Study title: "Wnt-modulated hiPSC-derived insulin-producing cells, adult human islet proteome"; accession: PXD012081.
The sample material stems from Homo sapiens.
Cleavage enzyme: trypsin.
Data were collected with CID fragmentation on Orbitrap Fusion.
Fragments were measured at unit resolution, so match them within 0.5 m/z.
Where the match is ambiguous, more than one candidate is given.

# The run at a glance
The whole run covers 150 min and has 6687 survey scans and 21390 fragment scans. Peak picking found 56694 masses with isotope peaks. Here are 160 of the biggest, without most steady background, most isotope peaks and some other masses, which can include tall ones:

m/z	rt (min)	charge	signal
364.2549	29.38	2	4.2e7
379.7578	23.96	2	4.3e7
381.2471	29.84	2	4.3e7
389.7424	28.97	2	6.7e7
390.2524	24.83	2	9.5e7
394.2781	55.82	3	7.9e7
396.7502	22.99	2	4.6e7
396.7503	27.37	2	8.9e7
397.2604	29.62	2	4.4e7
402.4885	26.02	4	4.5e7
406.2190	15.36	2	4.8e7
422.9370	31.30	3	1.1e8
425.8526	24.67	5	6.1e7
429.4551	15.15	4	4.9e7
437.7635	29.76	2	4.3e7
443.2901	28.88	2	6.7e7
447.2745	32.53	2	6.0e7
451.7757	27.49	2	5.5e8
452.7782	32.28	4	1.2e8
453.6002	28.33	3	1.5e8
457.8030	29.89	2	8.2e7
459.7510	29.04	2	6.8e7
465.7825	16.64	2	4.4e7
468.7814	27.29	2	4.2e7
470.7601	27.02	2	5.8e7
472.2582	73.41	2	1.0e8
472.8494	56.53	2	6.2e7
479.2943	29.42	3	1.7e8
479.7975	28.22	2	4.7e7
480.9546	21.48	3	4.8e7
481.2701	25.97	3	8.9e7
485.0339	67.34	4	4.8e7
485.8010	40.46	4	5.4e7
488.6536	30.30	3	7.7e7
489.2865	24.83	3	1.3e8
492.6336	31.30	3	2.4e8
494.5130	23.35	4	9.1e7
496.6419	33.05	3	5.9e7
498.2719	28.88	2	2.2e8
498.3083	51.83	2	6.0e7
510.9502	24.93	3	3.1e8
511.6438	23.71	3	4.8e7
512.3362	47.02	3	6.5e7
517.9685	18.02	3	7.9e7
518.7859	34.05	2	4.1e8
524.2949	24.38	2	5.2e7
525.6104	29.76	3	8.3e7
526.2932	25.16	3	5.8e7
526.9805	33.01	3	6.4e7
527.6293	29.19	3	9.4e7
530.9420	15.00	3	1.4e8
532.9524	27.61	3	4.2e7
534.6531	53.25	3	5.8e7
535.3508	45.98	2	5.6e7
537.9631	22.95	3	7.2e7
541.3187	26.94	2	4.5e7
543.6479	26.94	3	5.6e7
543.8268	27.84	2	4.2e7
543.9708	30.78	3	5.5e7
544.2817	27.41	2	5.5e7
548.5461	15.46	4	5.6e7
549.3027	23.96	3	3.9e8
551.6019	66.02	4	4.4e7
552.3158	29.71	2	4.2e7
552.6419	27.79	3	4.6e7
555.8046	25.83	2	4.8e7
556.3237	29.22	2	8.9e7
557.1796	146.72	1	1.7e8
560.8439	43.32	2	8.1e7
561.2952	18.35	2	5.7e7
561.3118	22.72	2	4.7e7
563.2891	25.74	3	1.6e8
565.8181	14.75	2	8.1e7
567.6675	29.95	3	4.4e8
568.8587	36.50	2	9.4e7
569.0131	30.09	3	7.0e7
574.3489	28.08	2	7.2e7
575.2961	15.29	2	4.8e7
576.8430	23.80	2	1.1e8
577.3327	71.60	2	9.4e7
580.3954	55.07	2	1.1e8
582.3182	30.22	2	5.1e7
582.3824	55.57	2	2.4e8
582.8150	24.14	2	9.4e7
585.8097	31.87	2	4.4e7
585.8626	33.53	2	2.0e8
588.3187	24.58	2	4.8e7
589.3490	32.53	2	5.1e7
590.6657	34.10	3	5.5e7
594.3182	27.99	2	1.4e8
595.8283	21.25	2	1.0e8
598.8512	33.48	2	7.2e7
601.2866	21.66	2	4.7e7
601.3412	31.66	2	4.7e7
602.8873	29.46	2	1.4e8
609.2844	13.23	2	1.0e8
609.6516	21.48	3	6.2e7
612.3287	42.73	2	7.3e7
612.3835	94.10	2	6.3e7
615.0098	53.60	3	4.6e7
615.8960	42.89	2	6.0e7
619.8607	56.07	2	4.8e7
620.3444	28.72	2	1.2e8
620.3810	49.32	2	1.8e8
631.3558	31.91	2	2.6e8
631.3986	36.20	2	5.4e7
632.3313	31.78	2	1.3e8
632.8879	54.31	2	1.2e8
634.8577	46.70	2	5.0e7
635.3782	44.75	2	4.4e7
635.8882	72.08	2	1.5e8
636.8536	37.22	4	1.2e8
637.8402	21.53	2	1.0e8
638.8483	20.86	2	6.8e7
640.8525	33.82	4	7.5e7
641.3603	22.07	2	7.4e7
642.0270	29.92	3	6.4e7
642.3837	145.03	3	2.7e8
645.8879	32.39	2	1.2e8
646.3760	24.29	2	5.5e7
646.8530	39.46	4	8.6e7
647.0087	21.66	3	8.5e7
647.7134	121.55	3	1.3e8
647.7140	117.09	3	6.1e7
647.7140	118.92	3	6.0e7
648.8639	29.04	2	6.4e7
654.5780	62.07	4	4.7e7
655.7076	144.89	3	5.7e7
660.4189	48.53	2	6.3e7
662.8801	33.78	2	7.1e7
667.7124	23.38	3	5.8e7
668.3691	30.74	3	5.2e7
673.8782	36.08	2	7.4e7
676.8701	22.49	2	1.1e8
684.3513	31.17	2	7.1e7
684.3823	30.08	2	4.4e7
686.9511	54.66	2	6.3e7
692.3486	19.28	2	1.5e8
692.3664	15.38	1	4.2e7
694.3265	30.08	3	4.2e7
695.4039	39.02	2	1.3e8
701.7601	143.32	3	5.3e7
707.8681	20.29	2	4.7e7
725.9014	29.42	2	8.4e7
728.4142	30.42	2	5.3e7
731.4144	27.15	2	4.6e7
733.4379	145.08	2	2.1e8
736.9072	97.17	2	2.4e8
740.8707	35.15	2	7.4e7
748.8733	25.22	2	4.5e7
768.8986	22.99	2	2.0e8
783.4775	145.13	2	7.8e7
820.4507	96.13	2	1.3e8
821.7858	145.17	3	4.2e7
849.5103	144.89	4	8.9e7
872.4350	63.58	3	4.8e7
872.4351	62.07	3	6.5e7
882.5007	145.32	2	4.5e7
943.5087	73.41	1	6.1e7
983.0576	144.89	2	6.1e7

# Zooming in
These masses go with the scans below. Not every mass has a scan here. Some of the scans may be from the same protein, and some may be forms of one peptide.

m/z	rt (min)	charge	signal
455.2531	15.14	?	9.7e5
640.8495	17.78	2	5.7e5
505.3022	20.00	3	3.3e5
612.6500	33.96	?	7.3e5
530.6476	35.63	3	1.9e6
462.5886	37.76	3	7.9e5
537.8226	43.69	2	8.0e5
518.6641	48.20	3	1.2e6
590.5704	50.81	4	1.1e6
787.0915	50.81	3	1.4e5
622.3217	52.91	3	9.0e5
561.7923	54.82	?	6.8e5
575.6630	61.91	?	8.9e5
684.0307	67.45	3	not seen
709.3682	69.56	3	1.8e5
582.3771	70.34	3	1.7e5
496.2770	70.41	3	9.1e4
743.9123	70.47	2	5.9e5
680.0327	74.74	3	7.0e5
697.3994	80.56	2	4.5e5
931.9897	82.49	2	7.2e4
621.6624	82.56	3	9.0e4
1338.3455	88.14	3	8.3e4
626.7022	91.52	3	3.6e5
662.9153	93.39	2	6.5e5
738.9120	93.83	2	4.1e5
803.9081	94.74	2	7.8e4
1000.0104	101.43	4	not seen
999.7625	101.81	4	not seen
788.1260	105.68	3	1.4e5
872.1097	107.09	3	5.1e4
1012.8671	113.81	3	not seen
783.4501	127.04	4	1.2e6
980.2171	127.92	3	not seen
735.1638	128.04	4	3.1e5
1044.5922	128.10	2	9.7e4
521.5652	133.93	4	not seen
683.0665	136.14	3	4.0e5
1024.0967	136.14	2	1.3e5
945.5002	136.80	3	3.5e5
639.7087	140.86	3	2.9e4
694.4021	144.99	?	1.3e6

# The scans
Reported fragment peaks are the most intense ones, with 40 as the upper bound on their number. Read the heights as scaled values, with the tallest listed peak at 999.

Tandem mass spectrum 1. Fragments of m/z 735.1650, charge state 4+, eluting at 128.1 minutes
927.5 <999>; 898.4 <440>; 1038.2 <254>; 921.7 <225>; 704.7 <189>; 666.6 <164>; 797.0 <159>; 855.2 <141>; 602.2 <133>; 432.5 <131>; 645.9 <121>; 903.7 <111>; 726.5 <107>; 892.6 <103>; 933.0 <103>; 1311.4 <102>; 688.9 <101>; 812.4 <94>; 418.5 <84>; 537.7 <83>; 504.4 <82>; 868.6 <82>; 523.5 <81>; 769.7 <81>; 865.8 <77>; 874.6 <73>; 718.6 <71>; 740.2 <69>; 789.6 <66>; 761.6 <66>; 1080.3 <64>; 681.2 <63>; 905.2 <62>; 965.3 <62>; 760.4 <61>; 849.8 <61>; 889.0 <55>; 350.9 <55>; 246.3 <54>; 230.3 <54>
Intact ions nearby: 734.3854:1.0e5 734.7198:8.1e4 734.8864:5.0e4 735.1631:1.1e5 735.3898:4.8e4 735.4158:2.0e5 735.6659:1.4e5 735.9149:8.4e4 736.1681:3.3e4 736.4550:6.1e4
Best match: (tmt)-LK(tmt)YPLEEFVK(tmt)ENQQEEAR - high, 99%
Source protein: 4-aminobutyrate aminotransferase, mitochondrial (ABAT, P80404)
Matched peaks: 246.3 y(2) +AR; 504.4 y(4) +EE; 760.4 y(6) +QQ; 874.6 y(7) +N; 681.2 y(9)++ +K(tmt)E; 868.6 y(12)++ +EFV; 933.0 y(13)++ +E; 1038.2 y(15)++ +PL; 865.8 y(17)+++ +K(tmt)Y; 350.9 b(2)++ +(tmt)-LK(tmt); 432.5 b(3)++ +Y; 537.7 b(5)++ +PL; 602.2 b(6)++ +E; 666.6 b(7)++ +E; 740.2 b(8)++ +F; 789.6 b(9)++ +V; 645.9 b(10)+++ +K(tmt); 688.9 b(11)+++ +E; 769.7 b(13)+++ +NQ; 812.4 b(14)+++ +Q; 855.2 b(15)+++ +E; 898.4 b(16)+++ +E

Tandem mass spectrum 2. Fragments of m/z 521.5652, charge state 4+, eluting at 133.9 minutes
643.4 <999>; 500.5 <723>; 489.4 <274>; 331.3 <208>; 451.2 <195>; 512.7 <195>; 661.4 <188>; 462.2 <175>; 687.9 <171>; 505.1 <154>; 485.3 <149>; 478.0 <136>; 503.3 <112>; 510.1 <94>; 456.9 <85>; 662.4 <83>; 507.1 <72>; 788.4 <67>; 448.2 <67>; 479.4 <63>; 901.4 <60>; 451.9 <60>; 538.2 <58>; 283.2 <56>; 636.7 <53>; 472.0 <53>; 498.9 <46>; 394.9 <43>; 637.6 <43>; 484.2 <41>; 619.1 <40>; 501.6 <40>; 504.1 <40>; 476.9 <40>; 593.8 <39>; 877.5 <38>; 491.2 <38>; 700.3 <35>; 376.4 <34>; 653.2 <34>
Best match: none found

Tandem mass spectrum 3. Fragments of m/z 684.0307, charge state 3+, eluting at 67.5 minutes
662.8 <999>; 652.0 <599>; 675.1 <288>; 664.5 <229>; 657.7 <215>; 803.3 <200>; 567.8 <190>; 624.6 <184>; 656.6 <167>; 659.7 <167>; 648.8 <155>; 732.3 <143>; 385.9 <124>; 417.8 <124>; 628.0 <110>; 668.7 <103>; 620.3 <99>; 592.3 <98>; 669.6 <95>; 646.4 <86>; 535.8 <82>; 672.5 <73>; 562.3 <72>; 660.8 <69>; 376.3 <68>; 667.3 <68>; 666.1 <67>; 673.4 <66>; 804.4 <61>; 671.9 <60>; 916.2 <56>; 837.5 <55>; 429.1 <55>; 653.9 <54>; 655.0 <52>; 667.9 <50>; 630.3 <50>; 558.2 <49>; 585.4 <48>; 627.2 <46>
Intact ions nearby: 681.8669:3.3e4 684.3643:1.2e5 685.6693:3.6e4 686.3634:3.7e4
Best match: (tmt)-RSVM(ox)DATQIAGLNC(cam)LR - high, 99%
Source protein: Heat shock 70 kDa protein 4 (HSPA4, P34932)
Matched peaks: 562.3 y(4); 675.1 y(5) +L; 732.3 y(6) +G; 803.3 y(7) +A; 916.2 y(8) +I; 417.8 b(5)++; 567.8 b(8)++ +ATQ; 624.6 b(9)++ +I; 659.7 b(10)++ +A; 804.4 y(7) 13C

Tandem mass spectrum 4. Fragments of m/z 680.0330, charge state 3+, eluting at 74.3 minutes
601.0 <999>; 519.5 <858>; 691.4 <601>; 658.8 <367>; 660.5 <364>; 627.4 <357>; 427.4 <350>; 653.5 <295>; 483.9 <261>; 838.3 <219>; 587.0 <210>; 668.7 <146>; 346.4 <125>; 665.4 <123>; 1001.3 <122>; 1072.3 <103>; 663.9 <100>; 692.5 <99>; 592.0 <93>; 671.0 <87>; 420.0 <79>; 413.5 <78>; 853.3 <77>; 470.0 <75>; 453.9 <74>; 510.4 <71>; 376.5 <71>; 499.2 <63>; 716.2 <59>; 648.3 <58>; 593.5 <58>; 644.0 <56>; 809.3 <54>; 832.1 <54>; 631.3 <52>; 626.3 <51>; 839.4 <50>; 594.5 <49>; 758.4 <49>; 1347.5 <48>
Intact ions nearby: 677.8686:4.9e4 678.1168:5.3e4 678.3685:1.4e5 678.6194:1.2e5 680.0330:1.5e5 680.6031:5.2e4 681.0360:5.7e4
Best match: (tmt)-QVSN(deam)GHIAYFPAM(ox)K(tmt) - fairly high, 90%
Source protein: Nck-associated protein 1 (NCKAP1, Q9Y2A7)
Matched peaks: 691.4 y(4); 346.4 y(4)++; 838.3 y(5) +F; 1001.3 y(6) +Y; 1072.3 y(7) +A; 593.5 y(8)++ +I; 716.2 b(5); 853.3 b(6) +H; 427.4 b(6)++; 483.9 b(7)++ +I; 519.5 b(8)++ +A; 601.0 b(9)++ +Y; 1347.5 b(10) +F; 758.4 b(12)++ +PA; 653.5 y(9)-NH3++; 665.4 b(10)-H2O++; 631.3 a(4); 692.5 y(4) 13C; 839.4 y(5) 13C

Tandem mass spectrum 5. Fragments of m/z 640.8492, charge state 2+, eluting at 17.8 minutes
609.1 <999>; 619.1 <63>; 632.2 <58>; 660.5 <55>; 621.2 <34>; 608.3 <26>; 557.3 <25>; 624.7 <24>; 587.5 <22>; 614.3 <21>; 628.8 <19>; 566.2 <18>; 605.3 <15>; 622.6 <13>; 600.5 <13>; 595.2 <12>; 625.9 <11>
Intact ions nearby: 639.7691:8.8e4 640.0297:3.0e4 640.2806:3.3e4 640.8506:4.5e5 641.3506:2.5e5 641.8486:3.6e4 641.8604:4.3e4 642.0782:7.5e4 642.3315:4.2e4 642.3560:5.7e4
Best match: (tmt)-M(ox)EDGNIK(tmt) - low, 60%
Source protein: Integrin alpha-1 (ITGA1, P56199), if the peptide is right
Matched peaks: 660.5 y(4); 621.2 b(3) +(tmt)-M(ox)ED

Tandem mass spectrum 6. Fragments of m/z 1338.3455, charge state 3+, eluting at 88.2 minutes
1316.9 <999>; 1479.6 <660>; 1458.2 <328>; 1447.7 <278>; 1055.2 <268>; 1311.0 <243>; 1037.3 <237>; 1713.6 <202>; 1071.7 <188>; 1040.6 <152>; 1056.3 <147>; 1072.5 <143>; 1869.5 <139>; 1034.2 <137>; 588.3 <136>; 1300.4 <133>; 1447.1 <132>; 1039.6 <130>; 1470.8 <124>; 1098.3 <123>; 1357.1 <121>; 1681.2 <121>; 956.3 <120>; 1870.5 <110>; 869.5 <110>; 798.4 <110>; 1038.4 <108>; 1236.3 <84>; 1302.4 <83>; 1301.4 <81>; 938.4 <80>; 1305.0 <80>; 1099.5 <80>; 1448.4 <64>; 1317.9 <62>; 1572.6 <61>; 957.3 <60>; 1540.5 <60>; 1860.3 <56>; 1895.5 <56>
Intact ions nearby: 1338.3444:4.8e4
Best match: (tmt)-TVGTPIASVPGSTNTGTVPGSEK(tmt)DSDSM(ox)ETEEK(tmt) selected as M+1 - medium, 70% or (tmt)-TVGTPIASVPGSTN(deam)TGTVPGSEK(tmt)DSDSM(ox)ETEEK(tmt) - very low, 10%
Either deamidation, or the instrument picked a heavier isotope.
Source protein: 26S proteasome non-ATPase regulatory subunit 1 (PSMD1, Q99460), if the peptide is right
Matched peaks (top candidate): 1098.3 y(7); 1300.4 y(9) +SD; 1479.6 y(24)++; 1572.6 y(26)++ +SV; 588.3 b(4); 798.4 b(6) +PI; 869.5 b(7) +A; 956.3 b(8) +S; 1357.1 b(24)++; 1458.2 b(26)++ +SD; 938.4 b(8)-H2O; 1037.3 b(9)-H2O; 1072.5 y(27)+++ or y(15)++; 1681.2 b(30)-NH3++ or b(30)-H2O++; 957.3 b(8) 13C; 1038.4 b(9)-H2O 13C; 1301.4 y(9) 13C

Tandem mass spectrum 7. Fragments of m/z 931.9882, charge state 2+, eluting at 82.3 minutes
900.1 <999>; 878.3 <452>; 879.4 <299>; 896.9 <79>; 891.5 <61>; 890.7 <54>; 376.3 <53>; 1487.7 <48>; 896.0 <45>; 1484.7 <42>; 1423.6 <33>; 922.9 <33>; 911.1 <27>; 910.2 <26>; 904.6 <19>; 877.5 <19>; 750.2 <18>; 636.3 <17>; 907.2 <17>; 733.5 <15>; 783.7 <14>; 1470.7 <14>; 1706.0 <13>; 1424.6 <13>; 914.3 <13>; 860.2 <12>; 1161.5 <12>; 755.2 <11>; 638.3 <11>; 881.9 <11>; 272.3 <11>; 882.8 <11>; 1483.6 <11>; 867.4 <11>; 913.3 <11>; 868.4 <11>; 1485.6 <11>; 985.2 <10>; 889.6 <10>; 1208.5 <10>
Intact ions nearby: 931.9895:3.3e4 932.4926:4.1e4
Best match: (tmt)-YSGVNQSM(ox)LFDK(tmt) - high, 99%
Source protein: ATPase family AAA domain-containing protein 2 (ATAD2, Q6PL18)
Matched peaks: 376.3 y(1) +K(tmt); 638.3 y(3) +FD; 878.3 b(6); 1487.7 b(11); 922.9 parent-H2O++; 879.4 b(6) 13C

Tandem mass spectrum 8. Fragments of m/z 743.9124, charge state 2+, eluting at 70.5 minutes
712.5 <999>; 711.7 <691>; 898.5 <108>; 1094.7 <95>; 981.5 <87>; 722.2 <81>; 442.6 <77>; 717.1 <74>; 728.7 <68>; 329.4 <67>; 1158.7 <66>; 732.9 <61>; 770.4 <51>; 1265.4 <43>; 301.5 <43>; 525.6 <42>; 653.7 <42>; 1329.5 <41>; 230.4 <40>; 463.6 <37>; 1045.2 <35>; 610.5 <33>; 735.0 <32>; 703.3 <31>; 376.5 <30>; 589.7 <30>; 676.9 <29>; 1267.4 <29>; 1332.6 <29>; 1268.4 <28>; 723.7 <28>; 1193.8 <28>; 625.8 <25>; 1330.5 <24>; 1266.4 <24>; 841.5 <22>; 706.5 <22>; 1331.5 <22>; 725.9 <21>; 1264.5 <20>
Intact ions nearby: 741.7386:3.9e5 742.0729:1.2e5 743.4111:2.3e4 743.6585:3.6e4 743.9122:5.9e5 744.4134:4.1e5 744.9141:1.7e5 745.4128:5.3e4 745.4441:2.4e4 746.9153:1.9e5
Best match: (tmt)-VLM(ox)GAC(cam)FSK(tmt) - high, 99%
Source protein: Mitogen-activated protein kinase kinase kinase kinase 5 (MAP4K5, Q9Y4K4)
Matched peaks: 376.5 y(1) +K(tmt); 463.6 y(2) +S; 610.5 y(3) +F; 770.4 y(4) +C(cam); 841.5 y(5) +A; 898.5 y(6) +G; 1158.7 y(8) +LM(ox); 329.4 b(1) +(tmt)-V; 589.7 b(3) +LM(ox); 1094.7 b(8)-NH3; 301.5 a(1); 735.0 parent-H2O++

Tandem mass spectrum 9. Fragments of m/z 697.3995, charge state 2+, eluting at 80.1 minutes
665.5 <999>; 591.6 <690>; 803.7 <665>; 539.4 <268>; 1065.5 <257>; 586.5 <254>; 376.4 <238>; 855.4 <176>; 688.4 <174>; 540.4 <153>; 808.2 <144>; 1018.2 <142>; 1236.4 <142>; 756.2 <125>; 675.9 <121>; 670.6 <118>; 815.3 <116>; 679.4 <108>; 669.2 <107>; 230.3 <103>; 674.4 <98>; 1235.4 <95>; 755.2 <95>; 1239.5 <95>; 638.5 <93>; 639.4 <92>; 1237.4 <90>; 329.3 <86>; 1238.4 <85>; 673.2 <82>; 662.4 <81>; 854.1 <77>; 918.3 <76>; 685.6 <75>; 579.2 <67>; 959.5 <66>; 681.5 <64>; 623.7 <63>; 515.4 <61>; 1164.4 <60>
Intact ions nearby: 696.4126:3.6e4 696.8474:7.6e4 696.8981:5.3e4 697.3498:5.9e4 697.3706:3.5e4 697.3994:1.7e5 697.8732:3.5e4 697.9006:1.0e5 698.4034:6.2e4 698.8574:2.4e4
Best match: (tmt)-VFDGC(cam)PLK(tmt) - high, 98%
Source protein: Mitogen-activated protein kinase kinase kinase kinase 5 (MAP4K5, Q9Y4K4)
Matched peaks: 376.4 y(1) +K(tmt); 586.5 y(3) +PL; 803.7 y(5) +GC(cam); 1065.5 y(7) +FD; 329.3 b(1) +(tmt)-V; 591.6 b(3) +FD; 808.2 b(5) +GC(cam); 688.4 parent-H2O++

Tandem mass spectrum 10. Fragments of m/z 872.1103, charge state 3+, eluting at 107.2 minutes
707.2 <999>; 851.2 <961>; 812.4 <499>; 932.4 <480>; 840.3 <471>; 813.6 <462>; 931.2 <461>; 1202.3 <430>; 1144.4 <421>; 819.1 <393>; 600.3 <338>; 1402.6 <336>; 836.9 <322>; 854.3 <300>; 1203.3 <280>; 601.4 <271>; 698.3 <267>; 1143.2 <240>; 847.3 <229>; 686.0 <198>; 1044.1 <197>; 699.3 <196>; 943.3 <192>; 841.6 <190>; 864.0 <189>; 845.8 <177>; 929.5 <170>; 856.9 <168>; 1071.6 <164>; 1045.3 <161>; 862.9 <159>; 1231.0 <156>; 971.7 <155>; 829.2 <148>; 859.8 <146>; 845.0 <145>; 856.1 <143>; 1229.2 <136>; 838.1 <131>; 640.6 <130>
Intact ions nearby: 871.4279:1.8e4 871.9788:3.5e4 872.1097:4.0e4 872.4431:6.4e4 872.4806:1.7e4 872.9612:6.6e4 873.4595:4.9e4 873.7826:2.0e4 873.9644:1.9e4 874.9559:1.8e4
Best match: (ac)-AEAMDLGK(tmt)DPNGPTHSSTLFVR - low, 60%
Source protein: Telomeric repeat-binding factor 2-interacting protein 1 (TERF2IP, Q9NYB0), if the peptide is right
Matched peaks: 1144.4 y(10); 943.3 y(15)++; 971.7 y(16)++ +G; 686.0 y(17)+++ +L; 929.5 y(8)-NH3; 707.2 y(13)++ or b(11)++

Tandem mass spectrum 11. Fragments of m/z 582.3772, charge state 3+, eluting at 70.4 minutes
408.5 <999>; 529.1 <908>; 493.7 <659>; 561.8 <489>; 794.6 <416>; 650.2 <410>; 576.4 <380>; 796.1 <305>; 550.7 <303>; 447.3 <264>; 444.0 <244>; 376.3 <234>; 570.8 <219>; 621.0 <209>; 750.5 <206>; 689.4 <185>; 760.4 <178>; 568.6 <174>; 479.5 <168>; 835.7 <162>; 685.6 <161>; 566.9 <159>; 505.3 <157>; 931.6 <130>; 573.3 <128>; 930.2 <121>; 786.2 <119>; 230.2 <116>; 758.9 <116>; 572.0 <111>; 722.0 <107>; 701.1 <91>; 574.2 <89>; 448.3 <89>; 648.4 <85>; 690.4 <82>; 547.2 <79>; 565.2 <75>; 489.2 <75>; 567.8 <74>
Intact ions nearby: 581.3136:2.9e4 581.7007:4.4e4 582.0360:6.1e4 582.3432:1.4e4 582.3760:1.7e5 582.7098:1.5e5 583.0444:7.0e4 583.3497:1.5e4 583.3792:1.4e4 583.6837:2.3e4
Best match: (tmt)-K(tmt)LDAVAIEAK(tmt) - high, 99%
Source protein: Ankyrin repeat- and BTB/POZ domain-containing protein 3 (ABTB3, A6QL63)
Matched peaks: 376.3 y(1) +K(tmt); 447.3 y(2) +A; 689.4 y(4) +IE; 760.4 y(5) +A; 408.5 b(3)++ +(tmt)-K(tmt)LD; 444.0 b(4)++ +A; 493.7 b(5)++ +V; 529.1 b(6)++ +A; 650.2 b(8)++ +IE; 685.6 b(9)++ +A; 448.3 y(2) 13C; 690.4 y(4) 13C

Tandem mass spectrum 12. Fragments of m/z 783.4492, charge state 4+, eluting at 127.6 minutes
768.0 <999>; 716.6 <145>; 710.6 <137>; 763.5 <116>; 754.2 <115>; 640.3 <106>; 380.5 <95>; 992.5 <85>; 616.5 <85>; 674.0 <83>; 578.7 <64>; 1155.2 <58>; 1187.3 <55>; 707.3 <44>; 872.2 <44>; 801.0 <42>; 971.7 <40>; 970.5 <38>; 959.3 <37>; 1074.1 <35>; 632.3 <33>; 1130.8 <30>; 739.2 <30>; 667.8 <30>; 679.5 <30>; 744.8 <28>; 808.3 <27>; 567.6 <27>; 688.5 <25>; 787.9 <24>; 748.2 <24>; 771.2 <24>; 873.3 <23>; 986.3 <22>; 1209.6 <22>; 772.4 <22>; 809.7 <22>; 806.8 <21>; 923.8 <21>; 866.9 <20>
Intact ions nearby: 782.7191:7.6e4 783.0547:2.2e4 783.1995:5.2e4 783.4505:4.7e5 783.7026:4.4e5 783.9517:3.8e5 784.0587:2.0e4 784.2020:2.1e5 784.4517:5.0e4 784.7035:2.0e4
Best match: (tmt)-K(tmt)GDSSAEELK(tmt)LATQLTGPVM(ox)PVR - high, 99%
Source protein: Large ribosomal subunit protein eL13 (RPL13, P26373)
Matched peaks: 380.5 b(3)++ +(tmt)-K(tmt)GD; 688.5 b(9)++; 923.8 b(11)++ +K(tmt)L; 959.3 b(12)++ +A; 616.5 a(2); 754.2 b(15)+++ or y(7)-NH3

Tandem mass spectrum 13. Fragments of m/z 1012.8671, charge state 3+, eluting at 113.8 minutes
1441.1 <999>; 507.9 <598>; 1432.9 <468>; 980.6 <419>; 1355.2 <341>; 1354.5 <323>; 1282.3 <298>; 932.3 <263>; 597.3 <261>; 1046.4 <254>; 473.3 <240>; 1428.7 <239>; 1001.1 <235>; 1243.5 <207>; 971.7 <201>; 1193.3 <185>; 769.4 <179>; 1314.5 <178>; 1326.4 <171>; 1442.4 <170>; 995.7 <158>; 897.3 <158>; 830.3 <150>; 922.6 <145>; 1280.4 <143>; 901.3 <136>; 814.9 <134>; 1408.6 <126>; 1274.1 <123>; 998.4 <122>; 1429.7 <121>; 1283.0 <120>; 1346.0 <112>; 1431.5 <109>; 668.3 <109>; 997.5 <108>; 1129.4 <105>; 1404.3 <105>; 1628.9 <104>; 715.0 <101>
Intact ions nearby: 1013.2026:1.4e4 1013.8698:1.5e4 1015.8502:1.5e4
Best match: (tmt)-VGPNATYNFSQSLNANDLANSRPK(tmt) - high, 99%
Source protein: Melanoma-associated antigen D1 (MAGED1, Q9Y5V3)
Matched peaks: 473.3 y(2) +PK(tmt); 830.3 y(5) +NSR; 901.3 y(6) +A; 507.9 y(7)++ +L; 1129.4 y(8) +D; 1243.5 y(9) +N; 1314.5 y(10) +A; 1428.7 y(11) +N; 715.0 y(11)++; 1628.9 y(13) +SL; 814.9 y(13)++; 922.6 y(15)++ +SQ; 995.7 y(16)++ +F; 1326.4 y(22)++; 1354.5 y(23)++ +G; 668.3 b(5); 769.4 b(6) +T; 932.3 b(7) +Y; 1046.4 b(8) +N; 1193.3 b(9) +F; 1280.4 b(10) +S; 1408.6 b(11) +Q; 897.3 b(15)++; 1282.3 b(22)++; 997.5 y(7)-NH3; 597.3 b(4) or b(9)++; 1274.1 b(22)-NH3++ or b(22)-H2O++; 1429.7 y(11) 13C

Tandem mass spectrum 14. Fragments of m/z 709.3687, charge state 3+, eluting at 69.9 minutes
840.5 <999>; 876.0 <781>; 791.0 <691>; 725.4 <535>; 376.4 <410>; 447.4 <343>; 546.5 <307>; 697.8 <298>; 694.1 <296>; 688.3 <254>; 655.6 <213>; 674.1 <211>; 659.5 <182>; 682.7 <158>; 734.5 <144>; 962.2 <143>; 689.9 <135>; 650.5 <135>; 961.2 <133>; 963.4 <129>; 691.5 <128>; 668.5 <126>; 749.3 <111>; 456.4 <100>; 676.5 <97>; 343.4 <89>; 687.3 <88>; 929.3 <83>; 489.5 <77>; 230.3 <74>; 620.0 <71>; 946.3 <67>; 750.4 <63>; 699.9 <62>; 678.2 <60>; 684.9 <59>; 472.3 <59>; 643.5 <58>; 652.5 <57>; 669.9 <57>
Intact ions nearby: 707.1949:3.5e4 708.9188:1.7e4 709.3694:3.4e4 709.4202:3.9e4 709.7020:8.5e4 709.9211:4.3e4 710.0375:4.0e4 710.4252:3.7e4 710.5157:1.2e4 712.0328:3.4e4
Best match: (tmt)-M(ox)QTEEVC(cam)DASAIVAK(tmt) - fairly high, 90%
Source protein: DENN domain-containing protein 4C (DENND4C, Q5VZ89)
Matched peaks: 376.4 y(1) +K(tmt); 447.4 y(2) +A; 546.5 y(3) +V; 659.5 y(4) +I; 620.0 b(8)++; 655.6 b(9)++ +A; 734.5 b(11)++ +SA; 791.0 b(12)++ +I; 840.5 b(13)++ +V; 689.9 b(10)-H2O++; 725.4 b(11)-H2O++

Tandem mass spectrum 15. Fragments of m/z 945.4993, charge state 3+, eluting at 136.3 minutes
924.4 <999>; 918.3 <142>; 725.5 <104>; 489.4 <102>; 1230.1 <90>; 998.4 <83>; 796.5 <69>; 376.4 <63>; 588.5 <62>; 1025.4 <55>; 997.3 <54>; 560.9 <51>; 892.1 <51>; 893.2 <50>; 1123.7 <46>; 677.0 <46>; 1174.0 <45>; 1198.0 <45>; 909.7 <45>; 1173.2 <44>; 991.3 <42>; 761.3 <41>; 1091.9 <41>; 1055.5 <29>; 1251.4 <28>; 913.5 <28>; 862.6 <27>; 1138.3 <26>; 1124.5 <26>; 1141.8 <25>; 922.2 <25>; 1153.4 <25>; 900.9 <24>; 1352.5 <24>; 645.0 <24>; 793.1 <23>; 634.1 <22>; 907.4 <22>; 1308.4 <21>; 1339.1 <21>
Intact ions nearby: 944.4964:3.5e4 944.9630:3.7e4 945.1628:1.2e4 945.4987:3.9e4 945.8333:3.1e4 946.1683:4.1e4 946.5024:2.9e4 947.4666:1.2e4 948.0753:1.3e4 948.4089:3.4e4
Best match: (tmt)-TEETATEM(ox)LTSELQTQAHVIK(tmt) - high, 99%
Source protein: A-kinase anchor protein 12 (AKAP12, Q02952)
Matched peaks: 376.4 y(1) +K(tmt); 489.4 y(2) +I; 588.5 y(3) +V; 725.5 y(4) +H; 796.5 y(5) +A; 924.4 y(6) +Q; 1025.4 y(7) +T; 634.1 y(9)++ +LQ; 1123.7 y(18)++; 761.3 b(5); 862.6 b(6) +T; 991.3 b(7) +E; 1138.3 b(8) +M(ox); 1251.4 b(9) +L; 1352.5 b(10) +T; 677.0 b(10)++; 1055.5 b(17)++; 1230.1 b(20)++ +HVI

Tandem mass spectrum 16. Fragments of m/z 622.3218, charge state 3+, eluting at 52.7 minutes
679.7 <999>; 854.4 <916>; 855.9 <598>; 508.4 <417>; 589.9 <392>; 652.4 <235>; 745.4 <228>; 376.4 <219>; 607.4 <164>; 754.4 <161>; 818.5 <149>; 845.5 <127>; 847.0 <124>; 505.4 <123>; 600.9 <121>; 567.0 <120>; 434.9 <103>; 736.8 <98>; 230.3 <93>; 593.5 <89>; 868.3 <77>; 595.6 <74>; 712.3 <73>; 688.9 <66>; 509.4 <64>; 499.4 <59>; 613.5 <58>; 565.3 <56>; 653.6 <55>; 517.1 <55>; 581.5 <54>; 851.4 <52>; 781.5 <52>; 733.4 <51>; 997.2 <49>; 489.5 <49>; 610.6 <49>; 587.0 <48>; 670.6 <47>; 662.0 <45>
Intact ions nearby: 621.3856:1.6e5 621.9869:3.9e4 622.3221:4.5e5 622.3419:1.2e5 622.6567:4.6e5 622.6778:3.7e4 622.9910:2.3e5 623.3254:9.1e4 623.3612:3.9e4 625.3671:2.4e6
Best match: (tmt)-YDGFRESEFEK(tmt) - high, 99%
Source protein: FACT complex subunit SSRP1 (SSRP1, Q08945)
Matched peaks: 376.4 y(1) +K(tmt); 505.4 y(2) +E; 652.4 y(3) +F; 781.5 y(4) +E; 679.7 y(9)++; 508.4 b(2) +(tmt)-YD; 565.3 b(3) +G; 712.3 b(4) +F; 607.4 b(8)++; 745.4 b(10)++ +FE; 434.9 y(5)++ or b(5)++; 509.4 b(2) 13C

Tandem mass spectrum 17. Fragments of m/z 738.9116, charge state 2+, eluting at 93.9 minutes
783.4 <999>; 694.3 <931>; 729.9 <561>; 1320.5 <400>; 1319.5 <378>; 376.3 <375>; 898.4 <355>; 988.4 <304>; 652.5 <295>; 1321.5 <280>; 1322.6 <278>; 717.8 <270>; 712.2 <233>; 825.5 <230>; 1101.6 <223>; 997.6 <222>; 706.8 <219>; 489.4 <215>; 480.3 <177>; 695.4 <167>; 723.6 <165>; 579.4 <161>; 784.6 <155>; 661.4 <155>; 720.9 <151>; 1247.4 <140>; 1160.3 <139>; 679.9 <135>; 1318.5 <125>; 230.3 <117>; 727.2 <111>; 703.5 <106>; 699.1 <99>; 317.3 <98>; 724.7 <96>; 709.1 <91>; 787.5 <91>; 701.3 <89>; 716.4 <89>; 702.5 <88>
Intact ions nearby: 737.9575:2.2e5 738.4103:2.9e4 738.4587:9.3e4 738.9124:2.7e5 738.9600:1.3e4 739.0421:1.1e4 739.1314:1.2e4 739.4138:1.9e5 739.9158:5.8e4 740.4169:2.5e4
Best match: (tmt)-SYVDMYLK(tmt) - high, 99%
Source protein: DNA topoisomerase 2-alpha (TOP2A, P11388)
Matched peaks: 376.3 y(1) +K(tmt); 489.4 y(2) +L; 652.5 y(3) +Y; 783.4 y(4) +M; 898.4 y(5) +D; 997.6 y(6) +V; 317.3 b(1) +(tmt)-S; 480.3 b(2) +Y; 579.4 b(3) +V; 694.3 b(4) +D; 825.5 b(5) +M; 988.4 b(6) +Y; 1101.6 b(7) +L; 729.9 parent-H2O++; 695.4 b(4) 13C

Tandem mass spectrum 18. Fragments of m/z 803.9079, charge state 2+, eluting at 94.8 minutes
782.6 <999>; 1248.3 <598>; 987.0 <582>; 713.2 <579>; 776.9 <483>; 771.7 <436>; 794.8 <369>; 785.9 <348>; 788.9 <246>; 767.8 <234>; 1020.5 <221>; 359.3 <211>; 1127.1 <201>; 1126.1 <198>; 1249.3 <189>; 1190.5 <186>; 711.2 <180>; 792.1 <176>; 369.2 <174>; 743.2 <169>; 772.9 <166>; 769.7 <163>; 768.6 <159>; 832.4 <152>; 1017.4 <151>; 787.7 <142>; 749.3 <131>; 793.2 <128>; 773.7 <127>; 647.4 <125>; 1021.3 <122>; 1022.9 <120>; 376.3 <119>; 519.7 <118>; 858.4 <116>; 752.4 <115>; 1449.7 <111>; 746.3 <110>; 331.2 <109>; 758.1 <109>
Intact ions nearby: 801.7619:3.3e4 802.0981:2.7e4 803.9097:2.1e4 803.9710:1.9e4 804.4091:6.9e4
Best match: (tmt)-EPLAAFC(cam)GDELR - fairly high, 90%
Source protein: E3 ubiquitin-protein ligase TRIM11 (TRIM11, Q96F44)
Matched peaks: 749.3 y(6); 519.7 y(9)++ +AAF; 1248.3 y(11) +PL; 359.3 b(1) +(tmt)-E; 711.2 b(5); 858.4 b(6) +F; 1190.5 b(9) +C(cam)GD; 331.2 a(1); 794.8 parent-H2O++; 1249.3 y(11) 13C

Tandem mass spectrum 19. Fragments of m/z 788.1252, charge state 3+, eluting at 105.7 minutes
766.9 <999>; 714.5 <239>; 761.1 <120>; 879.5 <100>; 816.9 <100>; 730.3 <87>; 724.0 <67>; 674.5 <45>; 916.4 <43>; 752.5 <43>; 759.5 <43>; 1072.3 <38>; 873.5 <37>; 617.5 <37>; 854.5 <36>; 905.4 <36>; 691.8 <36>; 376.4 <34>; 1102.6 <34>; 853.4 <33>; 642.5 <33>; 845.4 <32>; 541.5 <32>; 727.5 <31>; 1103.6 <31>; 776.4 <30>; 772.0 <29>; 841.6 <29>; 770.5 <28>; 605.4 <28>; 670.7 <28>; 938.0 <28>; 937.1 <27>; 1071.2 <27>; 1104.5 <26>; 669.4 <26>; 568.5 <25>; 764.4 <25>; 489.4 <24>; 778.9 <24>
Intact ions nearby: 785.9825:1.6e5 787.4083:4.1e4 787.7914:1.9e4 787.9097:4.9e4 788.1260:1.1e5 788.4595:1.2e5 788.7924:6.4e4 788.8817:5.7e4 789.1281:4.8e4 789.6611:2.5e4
Best match: (tmt)-LM(ox)DK(tmt)EQQVADLQLK(tmt) - high, 99%
Source protein: Early endosome antigen 1 (EEA1, Q15075)
Matched peaks: 376.4 y(1) +K(tmt); 489.4 y(2) +L; 617.5 y(3) +Q; 730.3 y(4) +L; 845.4 y(5) +D; 916.4 y(6) +A; 879.5 y(11)++; 937.1 y(12)++ +D; 605.4 b(3) +(tmt)-LM(ox)D; 724.0 b(8)++; 759.5 b(9)++ +A; 816.9 b(10)++ +D; 873.5 b(11)++ +L

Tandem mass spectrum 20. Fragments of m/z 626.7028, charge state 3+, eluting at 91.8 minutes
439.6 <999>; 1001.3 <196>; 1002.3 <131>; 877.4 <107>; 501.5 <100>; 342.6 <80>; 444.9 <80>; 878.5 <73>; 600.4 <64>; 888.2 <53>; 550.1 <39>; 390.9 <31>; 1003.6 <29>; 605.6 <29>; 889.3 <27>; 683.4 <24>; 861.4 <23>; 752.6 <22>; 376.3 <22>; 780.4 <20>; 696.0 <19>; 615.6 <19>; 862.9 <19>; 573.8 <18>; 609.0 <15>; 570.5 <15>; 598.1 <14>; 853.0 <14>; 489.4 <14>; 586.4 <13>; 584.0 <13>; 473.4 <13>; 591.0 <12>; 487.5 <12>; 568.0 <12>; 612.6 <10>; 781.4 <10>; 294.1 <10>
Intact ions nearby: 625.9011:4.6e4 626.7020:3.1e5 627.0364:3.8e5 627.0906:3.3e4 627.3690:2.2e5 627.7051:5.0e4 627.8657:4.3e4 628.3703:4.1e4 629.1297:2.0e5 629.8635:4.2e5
Best match: (tmt)-SGPVM(ox)GGGLPPPPIK(tmt) - high, 99%
Source protein: YTH domain-containing family protein 1 (YTHDF1, Q9BYJ9)
Matched peaks: 376.3 y(1) +K(tmt); 683.4 y(4) +PPI; 342.6 y(4)++; 780.4 y(5) +P; 390.9 y(5)++; 877.4 y(6) +P; 439.6 y(6)++; 888.2 b(8); 444.9 b(8)++; 1001.3 b(9) +L; 501.5 b(9)++; 781.4 y(5) 13C; 878.5 y(6) 13C; 889.3 b(8) 13C; 1002.3 b(9) 13C

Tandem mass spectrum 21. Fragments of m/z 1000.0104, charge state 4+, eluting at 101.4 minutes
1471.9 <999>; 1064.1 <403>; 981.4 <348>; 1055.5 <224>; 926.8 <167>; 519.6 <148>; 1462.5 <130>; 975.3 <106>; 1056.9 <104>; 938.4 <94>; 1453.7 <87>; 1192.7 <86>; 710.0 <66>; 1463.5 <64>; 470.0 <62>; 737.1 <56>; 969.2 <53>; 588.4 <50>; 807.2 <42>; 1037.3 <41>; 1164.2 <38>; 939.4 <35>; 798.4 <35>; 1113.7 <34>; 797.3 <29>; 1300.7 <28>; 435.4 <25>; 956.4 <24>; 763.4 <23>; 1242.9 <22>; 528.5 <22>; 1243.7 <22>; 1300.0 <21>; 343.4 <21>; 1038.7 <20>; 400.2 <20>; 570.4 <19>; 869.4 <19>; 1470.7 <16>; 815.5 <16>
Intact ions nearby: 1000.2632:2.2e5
Best match: (tmt)-TVGTPIASVPGSTN(deam)TGTVPGSEK(tmt)DSDSMETEEK(tmt) - low, 50% or (tmt)-TVGTPIASVPGSTNTGTVPGSEK(tmt)DSDSMETEEK(tmt) selected as M+1 - very low, 35%
Either deamidation, or the instrument picked a heavier isotope.
Source protein: 26S proteasome non-ATPase regulatory subunit 1 (PSMD1, Q99460)
Matched peaks (top candidate): 1064.1 y(15)++; 1113.7 y(16)++ +V; 1164.2 y(17)++ +T; 1192.7 y(18)++ +G; 1242.9 y(19)++ +T; 1300.7 y(20)++ +N(deam); 1471.9 y(24)++; 981.4 y(24)+++; 588.4 b(4); 798.4 b(6) +PI; 869.4 b(7) +A; 956.4 b(8) +S; 1055.5 b(9) +V; 1056.9 b(21)++; 1300.0 b(23)++ +EK(tmt); 1462.5 y(24)-H2O++; 938.4 b(8)-H2O; 926.8 b(18)-H2O++; 975.3 b(19)-H2O++ or y(24)-H2O+++; 939.4 b(8)-H2O 13C

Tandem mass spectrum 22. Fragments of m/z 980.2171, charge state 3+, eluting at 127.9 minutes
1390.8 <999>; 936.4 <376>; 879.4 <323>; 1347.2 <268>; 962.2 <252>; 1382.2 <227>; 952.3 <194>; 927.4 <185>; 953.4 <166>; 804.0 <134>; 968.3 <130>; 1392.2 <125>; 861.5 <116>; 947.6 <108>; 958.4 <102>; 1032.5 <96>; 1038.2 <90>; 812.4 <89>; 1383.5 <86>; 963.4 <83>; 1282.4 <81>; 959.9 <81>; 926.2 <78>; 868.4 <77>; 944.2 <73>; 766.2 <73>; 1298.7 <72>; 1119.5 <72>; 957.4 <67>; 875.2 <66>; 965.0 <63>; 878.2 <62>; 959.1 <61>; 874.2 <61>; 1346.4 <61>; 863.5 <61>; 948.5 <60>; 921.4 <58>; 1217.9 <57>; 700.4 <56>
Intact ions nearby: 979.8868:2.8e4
Best match: (tmt)-LK(tmt)YPLEEFVK(tmt)ENQQEEAR selected as M+1 - high, 99%
Source protein: 4-aminobutyrate aminotransferase, mitochondrial (ABAT, P80404)
Matched peaks: 874.2 y(7); 804.0 y(11)++; 868.4 y(12)++ +E; 1038.2 y(15)++ +PLE; 1119.5 y(16)++ +Y; 700.4 b(2) +(tmt)-LK(tmt); 863.5 b(3) +Y; 968.3 b(10)++; 1032.5 b(11)++ +E; 1217.9 b(14)++ +NQQ; 812.4 b(14)+++; 1282.4 b(15)++ +E; 1347.2 b(16)++ +E; 1382.2 b(17)++ +A; 959.1 b(10)-H2O++

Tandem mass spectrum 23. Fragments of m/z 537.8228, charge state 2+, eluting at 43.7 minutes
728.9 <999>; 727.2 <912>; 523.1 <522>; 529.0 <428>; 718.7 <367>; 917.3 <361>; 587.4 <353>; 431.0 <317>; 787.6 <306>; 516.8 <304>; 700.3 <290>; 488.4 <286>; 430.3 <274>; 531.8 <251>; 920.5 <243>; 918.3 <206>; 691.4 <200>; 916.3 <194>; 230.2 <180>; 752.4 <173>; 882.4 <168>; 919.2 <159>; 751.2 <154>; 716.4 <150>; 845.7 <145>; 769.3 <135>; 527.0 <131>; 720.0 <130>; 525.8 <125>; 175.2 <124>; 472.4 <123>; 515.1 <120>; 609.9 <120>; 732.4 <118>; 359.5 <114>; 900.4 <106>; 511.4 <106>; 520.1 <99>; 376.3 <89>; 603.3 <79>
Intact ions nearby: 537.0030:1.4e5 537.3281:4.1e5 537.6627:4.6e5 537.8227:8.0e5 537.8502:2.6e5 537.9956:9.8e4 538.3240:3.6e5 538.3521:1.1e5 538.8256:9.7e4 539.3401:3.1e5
Best match: (tmt)-LEDILSR - medium, 75% or (tmt)-EEVLSLR - very low, 5%
Another sequence also explains some of the peaks.
Matched peaks (top candidate): 175.2 y(1) +R; 488.4 y(4) +ILS; 603.3 y(5) +D; 732.4 y(6) +E; 472.4 b(2) +(tmt)-LE; 587.4 b(3) +D; 700.3 b(4) +I; 900.4 b(6) +LS; 882.4 b(6)-H2O; 529.0 parent-H2O++

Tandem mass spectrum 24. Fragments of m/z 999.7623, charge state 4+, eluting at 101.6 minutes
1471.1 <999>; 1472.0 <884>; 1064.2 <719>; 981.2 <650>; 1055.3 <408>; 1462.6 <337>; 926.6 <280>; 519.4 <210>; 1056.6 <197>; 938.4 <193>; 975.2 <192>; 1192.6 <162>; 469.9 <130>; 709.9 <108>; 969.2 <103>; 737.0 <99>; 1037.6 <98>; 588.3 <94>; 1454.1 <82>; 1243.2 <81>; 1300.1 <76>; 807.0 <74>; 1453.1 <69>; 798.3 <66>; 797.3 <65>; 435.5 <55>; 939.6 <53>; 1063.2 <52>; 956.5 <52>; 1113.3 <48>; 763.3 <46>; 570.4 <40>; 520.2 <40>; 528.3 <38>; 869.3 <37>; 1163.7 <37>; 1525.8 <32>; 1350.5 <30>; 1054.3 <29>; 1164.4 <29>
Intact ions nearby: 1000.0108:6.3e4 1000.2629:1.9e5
Best match: (tmt)-TVGTPIASVPGSTNTGTVPGSEK(tmt)DSDSMETEEK(tmt) - fairly high, 90%
Source protein: 26S proteasome non-ATPase regulatory subunit 1 (PSMD1, Q99460)
Matched peaks: 1064.2 y(15)++; 1113.3 y(16)++ +V; 1192.6 y(18)++ +GT; 1243.2 y(19)++ +T; 1300.1 y(20)++ +N; 1350.5 y(21)++ +T; 1471.1 y(24)++ +PGS; 981.2 y(24)+++; 588.3 b(4); 798.3 b(6) +PI; 869.3 b(7) +A; 956.5 b(8) +S; 528.3 b(9)++ +V; 938.4 b(8)-H2O; 926.6 b(18)-H2O++; 975.2 b(19)-H2O++ or y(24)-H2O+++; 1037.6 b(9)-H2O or y(26)-NH3+++; 1462.6 y(24)-NH3++ or y(24)-H2O++; 939.6 b(8)-H2O 13C

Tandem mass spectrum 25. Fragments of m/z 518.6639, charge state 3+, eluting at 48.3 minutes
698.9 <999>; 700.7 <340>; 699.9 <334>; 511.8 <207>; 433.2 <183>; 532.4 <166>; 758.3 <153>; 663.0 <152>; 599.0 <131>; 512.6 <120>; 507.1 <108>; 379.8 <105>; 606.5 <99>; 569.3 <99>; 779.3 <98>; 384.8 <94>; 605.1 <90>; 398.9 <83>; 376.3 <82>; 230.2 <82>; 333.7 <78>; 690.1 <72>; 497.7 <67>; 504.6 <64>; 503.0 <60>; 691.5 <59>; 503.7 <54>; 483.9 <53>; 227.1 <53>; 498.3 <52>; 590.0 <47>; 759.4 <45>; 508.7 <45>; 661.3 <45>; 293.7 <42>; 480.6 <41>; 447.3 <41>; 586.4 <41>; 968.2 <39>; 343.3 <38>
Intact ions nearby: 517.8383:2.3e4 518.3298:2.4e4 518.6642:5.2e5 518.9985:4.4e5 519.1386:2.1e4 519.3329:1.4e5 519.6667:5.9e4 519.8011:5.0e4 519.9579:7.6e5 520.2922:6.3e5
Best match: (tmt)-ISRPLPEVGK(tmt) - high, 99%
Source protein: Beta-1,4-galactosyltransferase 4 (B4GALT4, O60513)
Matched peaks: 376.3 y(1) +K(tmt); 433.2 y(2) +G; 532.4 y(3) +V; 661.3 y(4) +E; 758.3 y(5) +P; 379.8 y(5)++; 606.5 y(9)++; 343.3 b(1) +(tmt)-I; 586.4 b(3) +SR; 293.7 b(3)++; 398.9 b(5)++ +PL; 447.3 b(6)++ +P; 511.8 b(7)++ +E; 590.0 b(9)++ +VG; 569.3 b(3)-NH3; 759.4 y(5) 13C

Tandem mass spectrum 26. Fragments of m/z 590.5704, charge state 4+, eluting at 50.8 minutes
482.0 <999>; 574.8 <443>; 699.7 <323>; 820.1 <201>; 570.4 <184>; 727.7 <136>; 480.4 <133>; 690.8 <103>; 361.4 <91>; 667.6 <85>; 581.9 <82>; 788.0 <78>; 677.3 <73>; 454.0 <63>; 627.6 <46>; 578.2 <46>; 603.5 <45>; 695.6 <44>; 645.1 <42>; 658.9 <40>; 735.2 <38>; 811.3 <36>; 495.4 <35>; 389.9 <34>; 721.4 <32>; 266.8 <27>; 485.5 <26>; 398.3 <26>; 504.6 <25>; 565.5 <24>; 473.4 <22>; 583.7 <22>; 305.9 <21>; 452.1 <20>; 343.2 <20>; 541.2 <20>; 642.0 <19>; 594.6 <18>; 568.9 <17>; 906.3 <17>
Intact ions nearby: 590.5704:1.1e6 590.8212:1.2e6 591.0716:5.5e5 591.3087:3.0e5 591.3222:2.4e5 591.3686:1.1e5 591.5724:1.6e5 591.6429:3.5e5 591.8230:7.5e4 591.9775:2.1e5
Best match: (tmt)-LHLQGQTM(ox)QDPFGEK(tmt)R - high, 99%
Source protein: Ubiquitin-conjugating enzyme E2 Z (UBE2Z, Q9H832)
Matched peaks: 266.8 y(2)++ +K(tmt)R; 482.0 y(6)++; 603.5 y(8)++ +QD; 727.7 y(10)++ +TM(ox); 820.1 y(12)++ +GQ; 343.2 b(1) +(tmt)-L; 480.4 b(2) +H; 721.4 b(4) +LQ; 361.4 b(4)++; 389.9 b(5)++ +G; 699.7 b(10)++; 565.5 a(3); 690.8 b(10)-H2O++ or b(10)-NH3++

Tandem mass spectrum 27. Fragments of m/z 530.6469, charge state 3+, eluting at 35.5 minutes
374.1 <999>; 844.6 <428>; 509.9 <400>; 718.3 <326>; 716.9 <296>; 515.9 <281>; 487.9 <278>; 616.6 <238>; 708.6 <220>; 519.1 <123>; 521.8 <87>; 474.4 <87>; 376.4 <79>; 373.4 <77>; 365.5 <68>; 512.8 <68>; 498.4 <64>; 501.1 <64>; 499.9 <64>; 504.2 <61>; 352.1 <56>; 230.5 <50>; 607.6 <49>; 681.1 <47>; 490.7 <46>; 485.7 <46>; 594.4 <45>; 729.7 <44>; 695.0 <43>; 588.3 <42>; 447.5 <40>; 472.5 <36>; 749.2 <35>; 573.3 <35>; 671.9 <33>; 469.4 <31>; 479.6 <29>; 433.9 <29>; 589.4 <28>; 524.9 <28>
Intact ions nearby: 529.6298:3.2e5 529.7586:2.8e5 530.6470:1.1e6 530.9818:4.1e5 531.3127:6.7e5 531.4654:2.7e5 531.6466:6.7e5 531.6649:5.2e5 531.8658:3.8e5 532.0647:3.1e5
Best match: (tmt)-EQELDTLK(tmt)R - medium, 75%
Source protein: DNA topoisomerase 2-alpha (TOP2A, P11388), if the peptide is right
Matched peaks: 374.1 y(4)++; 487.9 y(6)++ +LD; 616.6 y(8)++ +QE; 844.6 b(5); 708.6 b(8)++ +TLK(tmt); 469.4 b(2)-H2O; 588.3 a(3)

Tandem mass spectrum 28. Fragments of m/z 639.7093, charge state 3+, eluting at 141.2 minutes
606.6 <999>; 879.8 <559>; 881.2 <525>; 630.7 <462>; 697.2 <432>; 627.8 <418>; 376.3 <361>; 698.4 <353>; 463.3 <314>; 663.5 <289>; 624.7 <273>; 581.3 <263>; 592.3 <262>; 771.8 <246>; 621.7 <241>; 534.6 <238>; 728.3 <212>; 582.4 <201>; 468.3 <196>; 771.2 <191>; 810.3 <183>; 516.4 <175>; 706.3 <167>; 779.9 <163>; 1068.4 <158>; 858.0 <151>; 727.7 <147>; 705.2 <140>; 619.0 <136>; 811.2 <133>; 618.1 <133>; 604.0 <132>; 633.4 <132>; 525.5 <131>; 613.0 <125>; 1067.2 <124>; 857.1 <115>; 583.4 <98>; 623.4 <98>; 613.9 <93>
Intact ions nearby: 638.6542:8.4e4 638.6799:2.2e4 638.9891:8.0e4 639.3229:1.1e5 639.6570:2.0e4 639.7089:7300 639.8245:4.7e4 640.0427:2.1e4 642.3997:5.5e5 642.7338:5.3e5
Best match: (tmt)-LNPPTPSIYLESK(tmt) - high, 99%
Source protein: Lysine-specific demethylase 6B (KDM6B, O15054)
Matched peaks: 376.3 y(1) +K(tmt); 463.3 y(2) +S; 592.3 y(3) +E; 705.2 y(4) +L; 1068.4 y(7) +SIY; 525.5 b(8)++; 606.6 b(9)++ +Y; 663.5 b(10)++ +L; 728.3 b(11)++ +E; 771.8 b(12)++ +S; 633.4 b(4)-H2O; 516.4 b(8)-H2O++; 623.4 a(4)

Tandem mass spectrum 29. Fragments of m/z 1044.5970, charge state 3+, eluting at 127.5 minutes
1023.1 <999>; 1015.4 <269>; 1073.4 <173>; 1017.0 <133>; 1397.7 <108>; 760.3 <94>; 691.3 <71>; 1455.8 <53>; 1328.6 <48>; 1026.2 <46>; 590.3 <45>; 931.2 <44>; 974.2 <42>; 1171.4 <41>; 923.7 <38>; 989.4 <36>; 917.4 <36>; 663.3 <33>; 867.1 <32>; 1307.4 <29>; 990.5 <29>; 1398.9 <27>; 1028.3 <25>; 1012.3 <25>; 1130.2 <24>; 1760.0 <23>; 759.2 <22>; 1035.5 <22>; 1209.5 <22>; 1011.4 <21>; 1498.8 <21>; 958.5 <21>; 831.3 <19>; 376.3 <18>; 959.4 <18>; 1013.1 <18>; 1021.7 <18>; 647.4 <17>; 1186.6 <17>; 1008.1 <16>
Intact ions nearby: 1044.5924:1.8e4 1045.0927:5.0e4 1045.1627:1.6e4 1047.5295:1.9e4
Best match: (tmt)-K(tmt)GDSSAEELK(tmt)LATQLTGPVM(ox)PVR selected as M+1 - medium, 70% or (tmt)-K(tmt)GDSSAEELK(tmt)LATQLTGPVMP(ox)VR selected as M+1 - very low, 10% or (tmt)-K(tmt)GDSSAEELK(tmt)LATQLTGP(ox)VMPVR selected as M+1 - very low, 5%
The doubt is over which residue is modified.
Source protein: Large ribosomal subunit protein eL13 (RPL13, P26373)
Matched peaks (top candidate): 867.1 b(10)++; 923.7 b(11)++ +L; 1073.4 b(14)++ +ATQ; 1130.2 b(15)++ +L; 1209.5 b(17)++ +TG; 1307.4 b(19)++ +PV

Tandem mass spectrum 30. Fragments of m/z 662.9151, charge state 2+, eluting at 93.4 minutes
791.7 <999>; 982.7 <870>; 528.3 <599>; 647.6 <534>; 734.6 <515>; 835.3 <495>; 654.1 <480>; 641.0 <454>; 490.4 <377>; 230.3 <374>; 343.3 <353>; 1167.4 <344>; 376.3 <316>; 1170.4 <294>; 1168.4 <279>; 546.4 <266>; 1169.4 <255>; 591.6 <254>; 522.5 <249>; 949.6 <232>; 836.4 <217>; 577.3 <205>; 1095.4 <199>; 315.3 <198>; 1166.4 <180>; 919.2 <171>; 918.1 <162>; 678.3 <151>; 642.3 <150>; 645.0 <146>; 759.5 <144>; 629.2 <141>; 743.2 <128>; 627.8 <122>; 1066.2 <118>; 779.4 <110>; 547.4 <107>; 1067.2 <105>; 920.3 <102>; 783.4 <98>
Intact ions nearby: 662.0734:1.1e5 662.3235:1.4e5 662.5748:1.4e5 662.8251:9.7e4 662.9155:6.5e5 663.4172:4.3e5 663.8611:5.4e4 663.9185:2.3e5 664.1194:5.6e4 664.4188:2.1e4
Best match: (tmt)-LFTSTGLK(tmt) - high, 99%
Source protein: A-kinase anchor protein 12 (AKAP12, Q02952)
Matched peaks: 376.3 y(1) +K(tmt); 546.4 y(3) +GL; 647.6 y(4) +T; 734.6 y(5) +S; 835.3 y(6) +T; 982.7 y(7) +F; 343.3 b(1) +(tmt)-L; 490.4 b(2) +F; 591.6 b(3) +T; 678.3 b(4) +S; 779.4 b(5) +T; 949.6 b(7) +GL; 315.3 a(1); 654.1 parent-H2O++; 547.4 y(3) 13C; 836.4 y(6) 13C

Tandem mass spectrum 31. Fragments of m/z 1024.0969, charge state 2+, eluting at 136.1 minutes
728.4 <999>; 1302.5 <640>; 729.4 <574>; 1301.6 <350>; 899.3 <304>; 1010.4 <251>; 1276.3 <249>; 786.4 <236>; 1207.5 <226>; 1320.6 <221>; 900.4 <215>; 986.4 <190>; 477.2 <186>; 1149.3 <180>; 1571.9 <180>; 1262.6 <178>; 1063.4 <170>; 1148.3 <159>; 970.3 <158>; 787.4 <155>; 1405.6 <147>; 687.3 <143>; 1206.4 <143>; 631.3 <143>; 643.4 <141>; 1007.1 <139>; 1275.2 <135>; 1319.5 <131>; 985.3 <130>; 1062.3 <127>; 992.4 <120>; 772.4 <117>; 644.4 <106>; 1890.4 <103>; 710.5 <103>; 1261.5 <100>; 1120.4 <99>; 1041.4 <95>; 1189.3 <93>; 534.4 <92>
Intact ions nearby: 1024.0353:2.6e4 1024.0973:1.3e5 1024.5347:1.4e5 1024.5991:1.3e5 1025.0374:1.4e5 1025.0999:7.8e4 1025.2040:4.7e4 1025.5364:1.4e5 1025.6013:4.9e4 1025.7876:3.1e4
Best match: (tmt)-GLESAVIYGSLPPGTK(tmt) - high, 99%
Source protein: ATP-dependent RNA helicase SUPV3L1, mitochondrial (SUPV3L1, Q8IYB8)
Matched peaks: 477.2 y(2) +TK(tmt); 534.4 y(3) +G; 631.3 y(4) +P; 728.4 y(5) +P; 1261.5 y(10); 687.3 b(5); 786.4 b(6) +V; 899.3 b(7) +I; 1319.5 b(11); 1301.6 b(11)-H2O; 729.4 y(5) 13C; 787.4 b(6) 13C; 900.4 b(7) 13C

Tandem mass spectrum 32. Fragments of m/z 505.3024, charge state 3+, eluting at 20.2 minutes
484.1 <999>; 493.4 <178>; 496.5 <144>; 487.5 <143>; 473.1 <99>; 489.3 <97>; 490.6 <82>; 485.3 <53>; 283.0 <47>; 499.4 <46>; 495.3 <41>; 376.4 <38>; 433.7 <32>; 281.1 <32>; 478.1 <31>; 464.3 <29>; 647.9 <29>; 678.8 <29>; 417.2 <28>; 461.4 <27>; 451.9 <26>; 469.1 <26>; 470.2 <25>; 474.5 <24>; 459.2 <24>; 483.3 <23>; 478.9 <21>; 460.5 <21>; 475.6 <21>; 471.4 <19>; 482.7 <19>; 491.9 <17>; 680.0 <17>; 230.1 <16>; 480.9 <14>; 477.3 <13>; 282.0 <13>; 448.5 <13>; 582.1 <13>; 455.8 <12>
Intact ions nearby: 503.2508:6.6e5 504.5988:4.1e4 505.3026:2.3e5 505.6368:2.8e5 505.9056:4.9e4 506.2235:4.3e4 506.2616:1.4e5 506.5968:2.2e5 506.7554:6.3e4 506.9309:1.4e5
Best match: (tmt)-SRPLPNM(ox)PK(tmt) - fairly high, 90%
Source protein: Calcineurin-binding protein cabin-1 (CABIN1, Q9Y6J0)
Matched peaks: 473.1 y(2) or b(2)

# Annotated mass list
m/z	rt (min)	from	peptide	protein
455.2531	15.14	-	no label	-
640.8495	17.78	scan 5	(tmt)-M(ox)EDGNIK(tmt) (uncertain)	ITGA1, if the peptide is right
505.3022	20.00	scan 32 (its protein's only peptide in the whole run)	(tmt)-SRPLPNM(ox)PK(tmt)	CABIN1 (rests on one peptide)
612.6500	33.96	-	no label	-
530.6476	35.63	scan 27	(tmt)-EQELDTLK(tmt)R (uncertain)	TOP2A, if the peptide is right
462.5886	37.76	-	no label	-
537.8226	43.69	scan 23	(tmt)-LEDILSR (uncertain)	-
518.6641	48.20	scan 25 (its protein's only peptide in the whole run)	(tmt)-ISRPLPEVGK(tmt)	B4GALT4 (rests on one peptide)
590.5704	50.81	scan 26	(tmt)-LHLQGQTM(ox)QDPFGEK(tmt)R	UBE2Z
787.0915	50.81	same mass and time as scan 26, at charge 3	(tmt)-LHLQGQTM(ox)QDPFGEK(tmt)R	UBE2Z
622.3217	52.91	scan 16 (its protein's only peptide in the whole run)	(tmt)-YDGFRESEFEK(tmt)	SSRP1 (rests on one peptide)
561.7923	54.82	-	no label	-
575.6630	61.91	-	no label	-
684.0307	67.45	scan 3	(tmt)-RSVM(ox)DATQIAGLNC(cam)LR	HSPA4
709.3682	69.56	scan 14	(tmt)-M(ox)QTEEVC(cam)DASAIVAK(tmt)	DENND4C
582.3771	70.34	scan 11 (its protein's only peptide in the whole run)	(tmt)-K(tmt)LDAVAIEAK(tmt)	ABTB3 (rests on one peptide)
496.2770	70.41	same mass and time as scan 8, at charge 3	(tmt)-VLM(ox)GAC(cam)FSK(tmt)	MAP4K5
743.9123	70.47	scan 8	(tmt)-VLM(ox)GAC(cam)FSK(tmt)	MAP4K5
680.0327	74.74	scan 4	(tmt)-QVSN(deam)GHIAYFPAM(ox)K(tmt)	NCKAP1
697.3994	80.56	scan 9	(tmt)-VFDGC(cam)PLK(tmt)	MAP4K5
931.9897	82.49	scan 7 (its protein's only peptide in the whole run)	(tmt)-YSGVNQSM(ox)LFDK(tmt)	ATAD2 (rests on one peptide)
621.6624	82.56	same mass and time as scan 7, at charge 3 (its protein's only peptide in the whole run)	(tmt)-YSGVNQSM(ox)LFDK(tmt)	ATAD2 (rests on one peptide)
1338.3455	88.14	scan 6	(tmt)-TVGTPIASVPGSTNTGTVPGSEK(tmt)DSDSM(ox)ETEEK(tmt) selected as M+1 (uncertain)	PSMD1, if the peptide is right
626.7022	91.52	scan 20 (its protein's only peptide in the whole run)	(tmt)-SGPVM(ox)GGGLPPPPIK(tmt)	YTHDF1 (rests on one peptide)
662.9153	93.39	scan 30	(tmt)-LFTSTGLK(tmt)	AKAP12
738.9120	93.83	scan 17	(tmt)-SYVDMYLK(tmt)	TOP2A
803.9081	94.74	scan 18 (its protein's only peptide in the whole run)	(tmt)-EPLAAFC(cam)GDELR	TRIM11 (rests on one peptide)
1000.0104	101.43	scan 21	(tmt)-TVGTPIASVPGSTN(deam)TGTVPGSEK(tmt)DSDSMETEEK(tmt) (uncertain)	PSMD1
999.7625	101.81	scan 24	(tmt)-TVGTPIASVPGSTNTGTVPGSEK(tmt)DSDSMETEEK(tmt)	PSMD1
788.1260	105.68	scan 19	(tmt)-LM(ox)DK(tmt)EQQVADLQLK(tmt)	EEA1
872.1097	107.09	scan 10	(ac)-AEAMDLGK(tmt)DPNGPTHSSTLFVR (uncertain)	TERF2IP, if the peptide is right
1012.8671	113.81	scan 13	(tmt)-VGPNATYNFSQSLNANDLANSRPK(tmt)	MAGED1
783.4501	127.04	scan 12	(tmt)-K(tmt)GDSSAEELK(tmt)LATQLTGPVM(ox)PVR	RPL13
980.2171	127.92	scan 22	(tmt)-LK(tmt)YPLEEFVK(tmt)ENQQEEAR selected as M+1	ABAT
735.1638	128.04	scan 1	(tmt)-LK(tmt)YPLEEFVK(tmt)ENQQEEAR	ABAT
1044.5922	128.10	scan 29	(tmt)-K(tmt)GDSSAEELK(tmt)LATQLTGPVM(ox)PVR selected as M+1 (site uncertain)	RPL13
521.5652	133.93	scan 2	no label	-
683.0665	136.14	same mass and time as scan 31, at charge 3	(tmt)-GLESAVIYGSLPPGTK(tmt)	SUPV3L1
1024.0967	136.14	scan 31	(tmt)-GLESAVIYGSLPPGTK(tmt)	SUPV3L1
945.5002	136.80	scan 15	(tmt)-TEETATEM(ox)LTSELQTQAHVIK(tmt)	AKAP12
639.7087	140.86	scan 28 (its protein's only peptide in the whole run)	(tmt)-LNPPTPSIYLESK(tmt)	KDM6B (rests on one peptide)
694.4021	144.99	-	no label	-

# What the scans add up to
- Scans 8 and 9: 2 peptides of Mitogen-activated protein kinase kinase kinase kinase 5 (MAP4K5, Q9Y4K4). These scans cover residues 492-508 of its 846 residues.
- Scans 15 and 30: 2 peptides of A-kinase anchor protein 12 (AKAP12, Q02952). These scans cover residues 519-526 and 1564-1584 of its 1782 residues.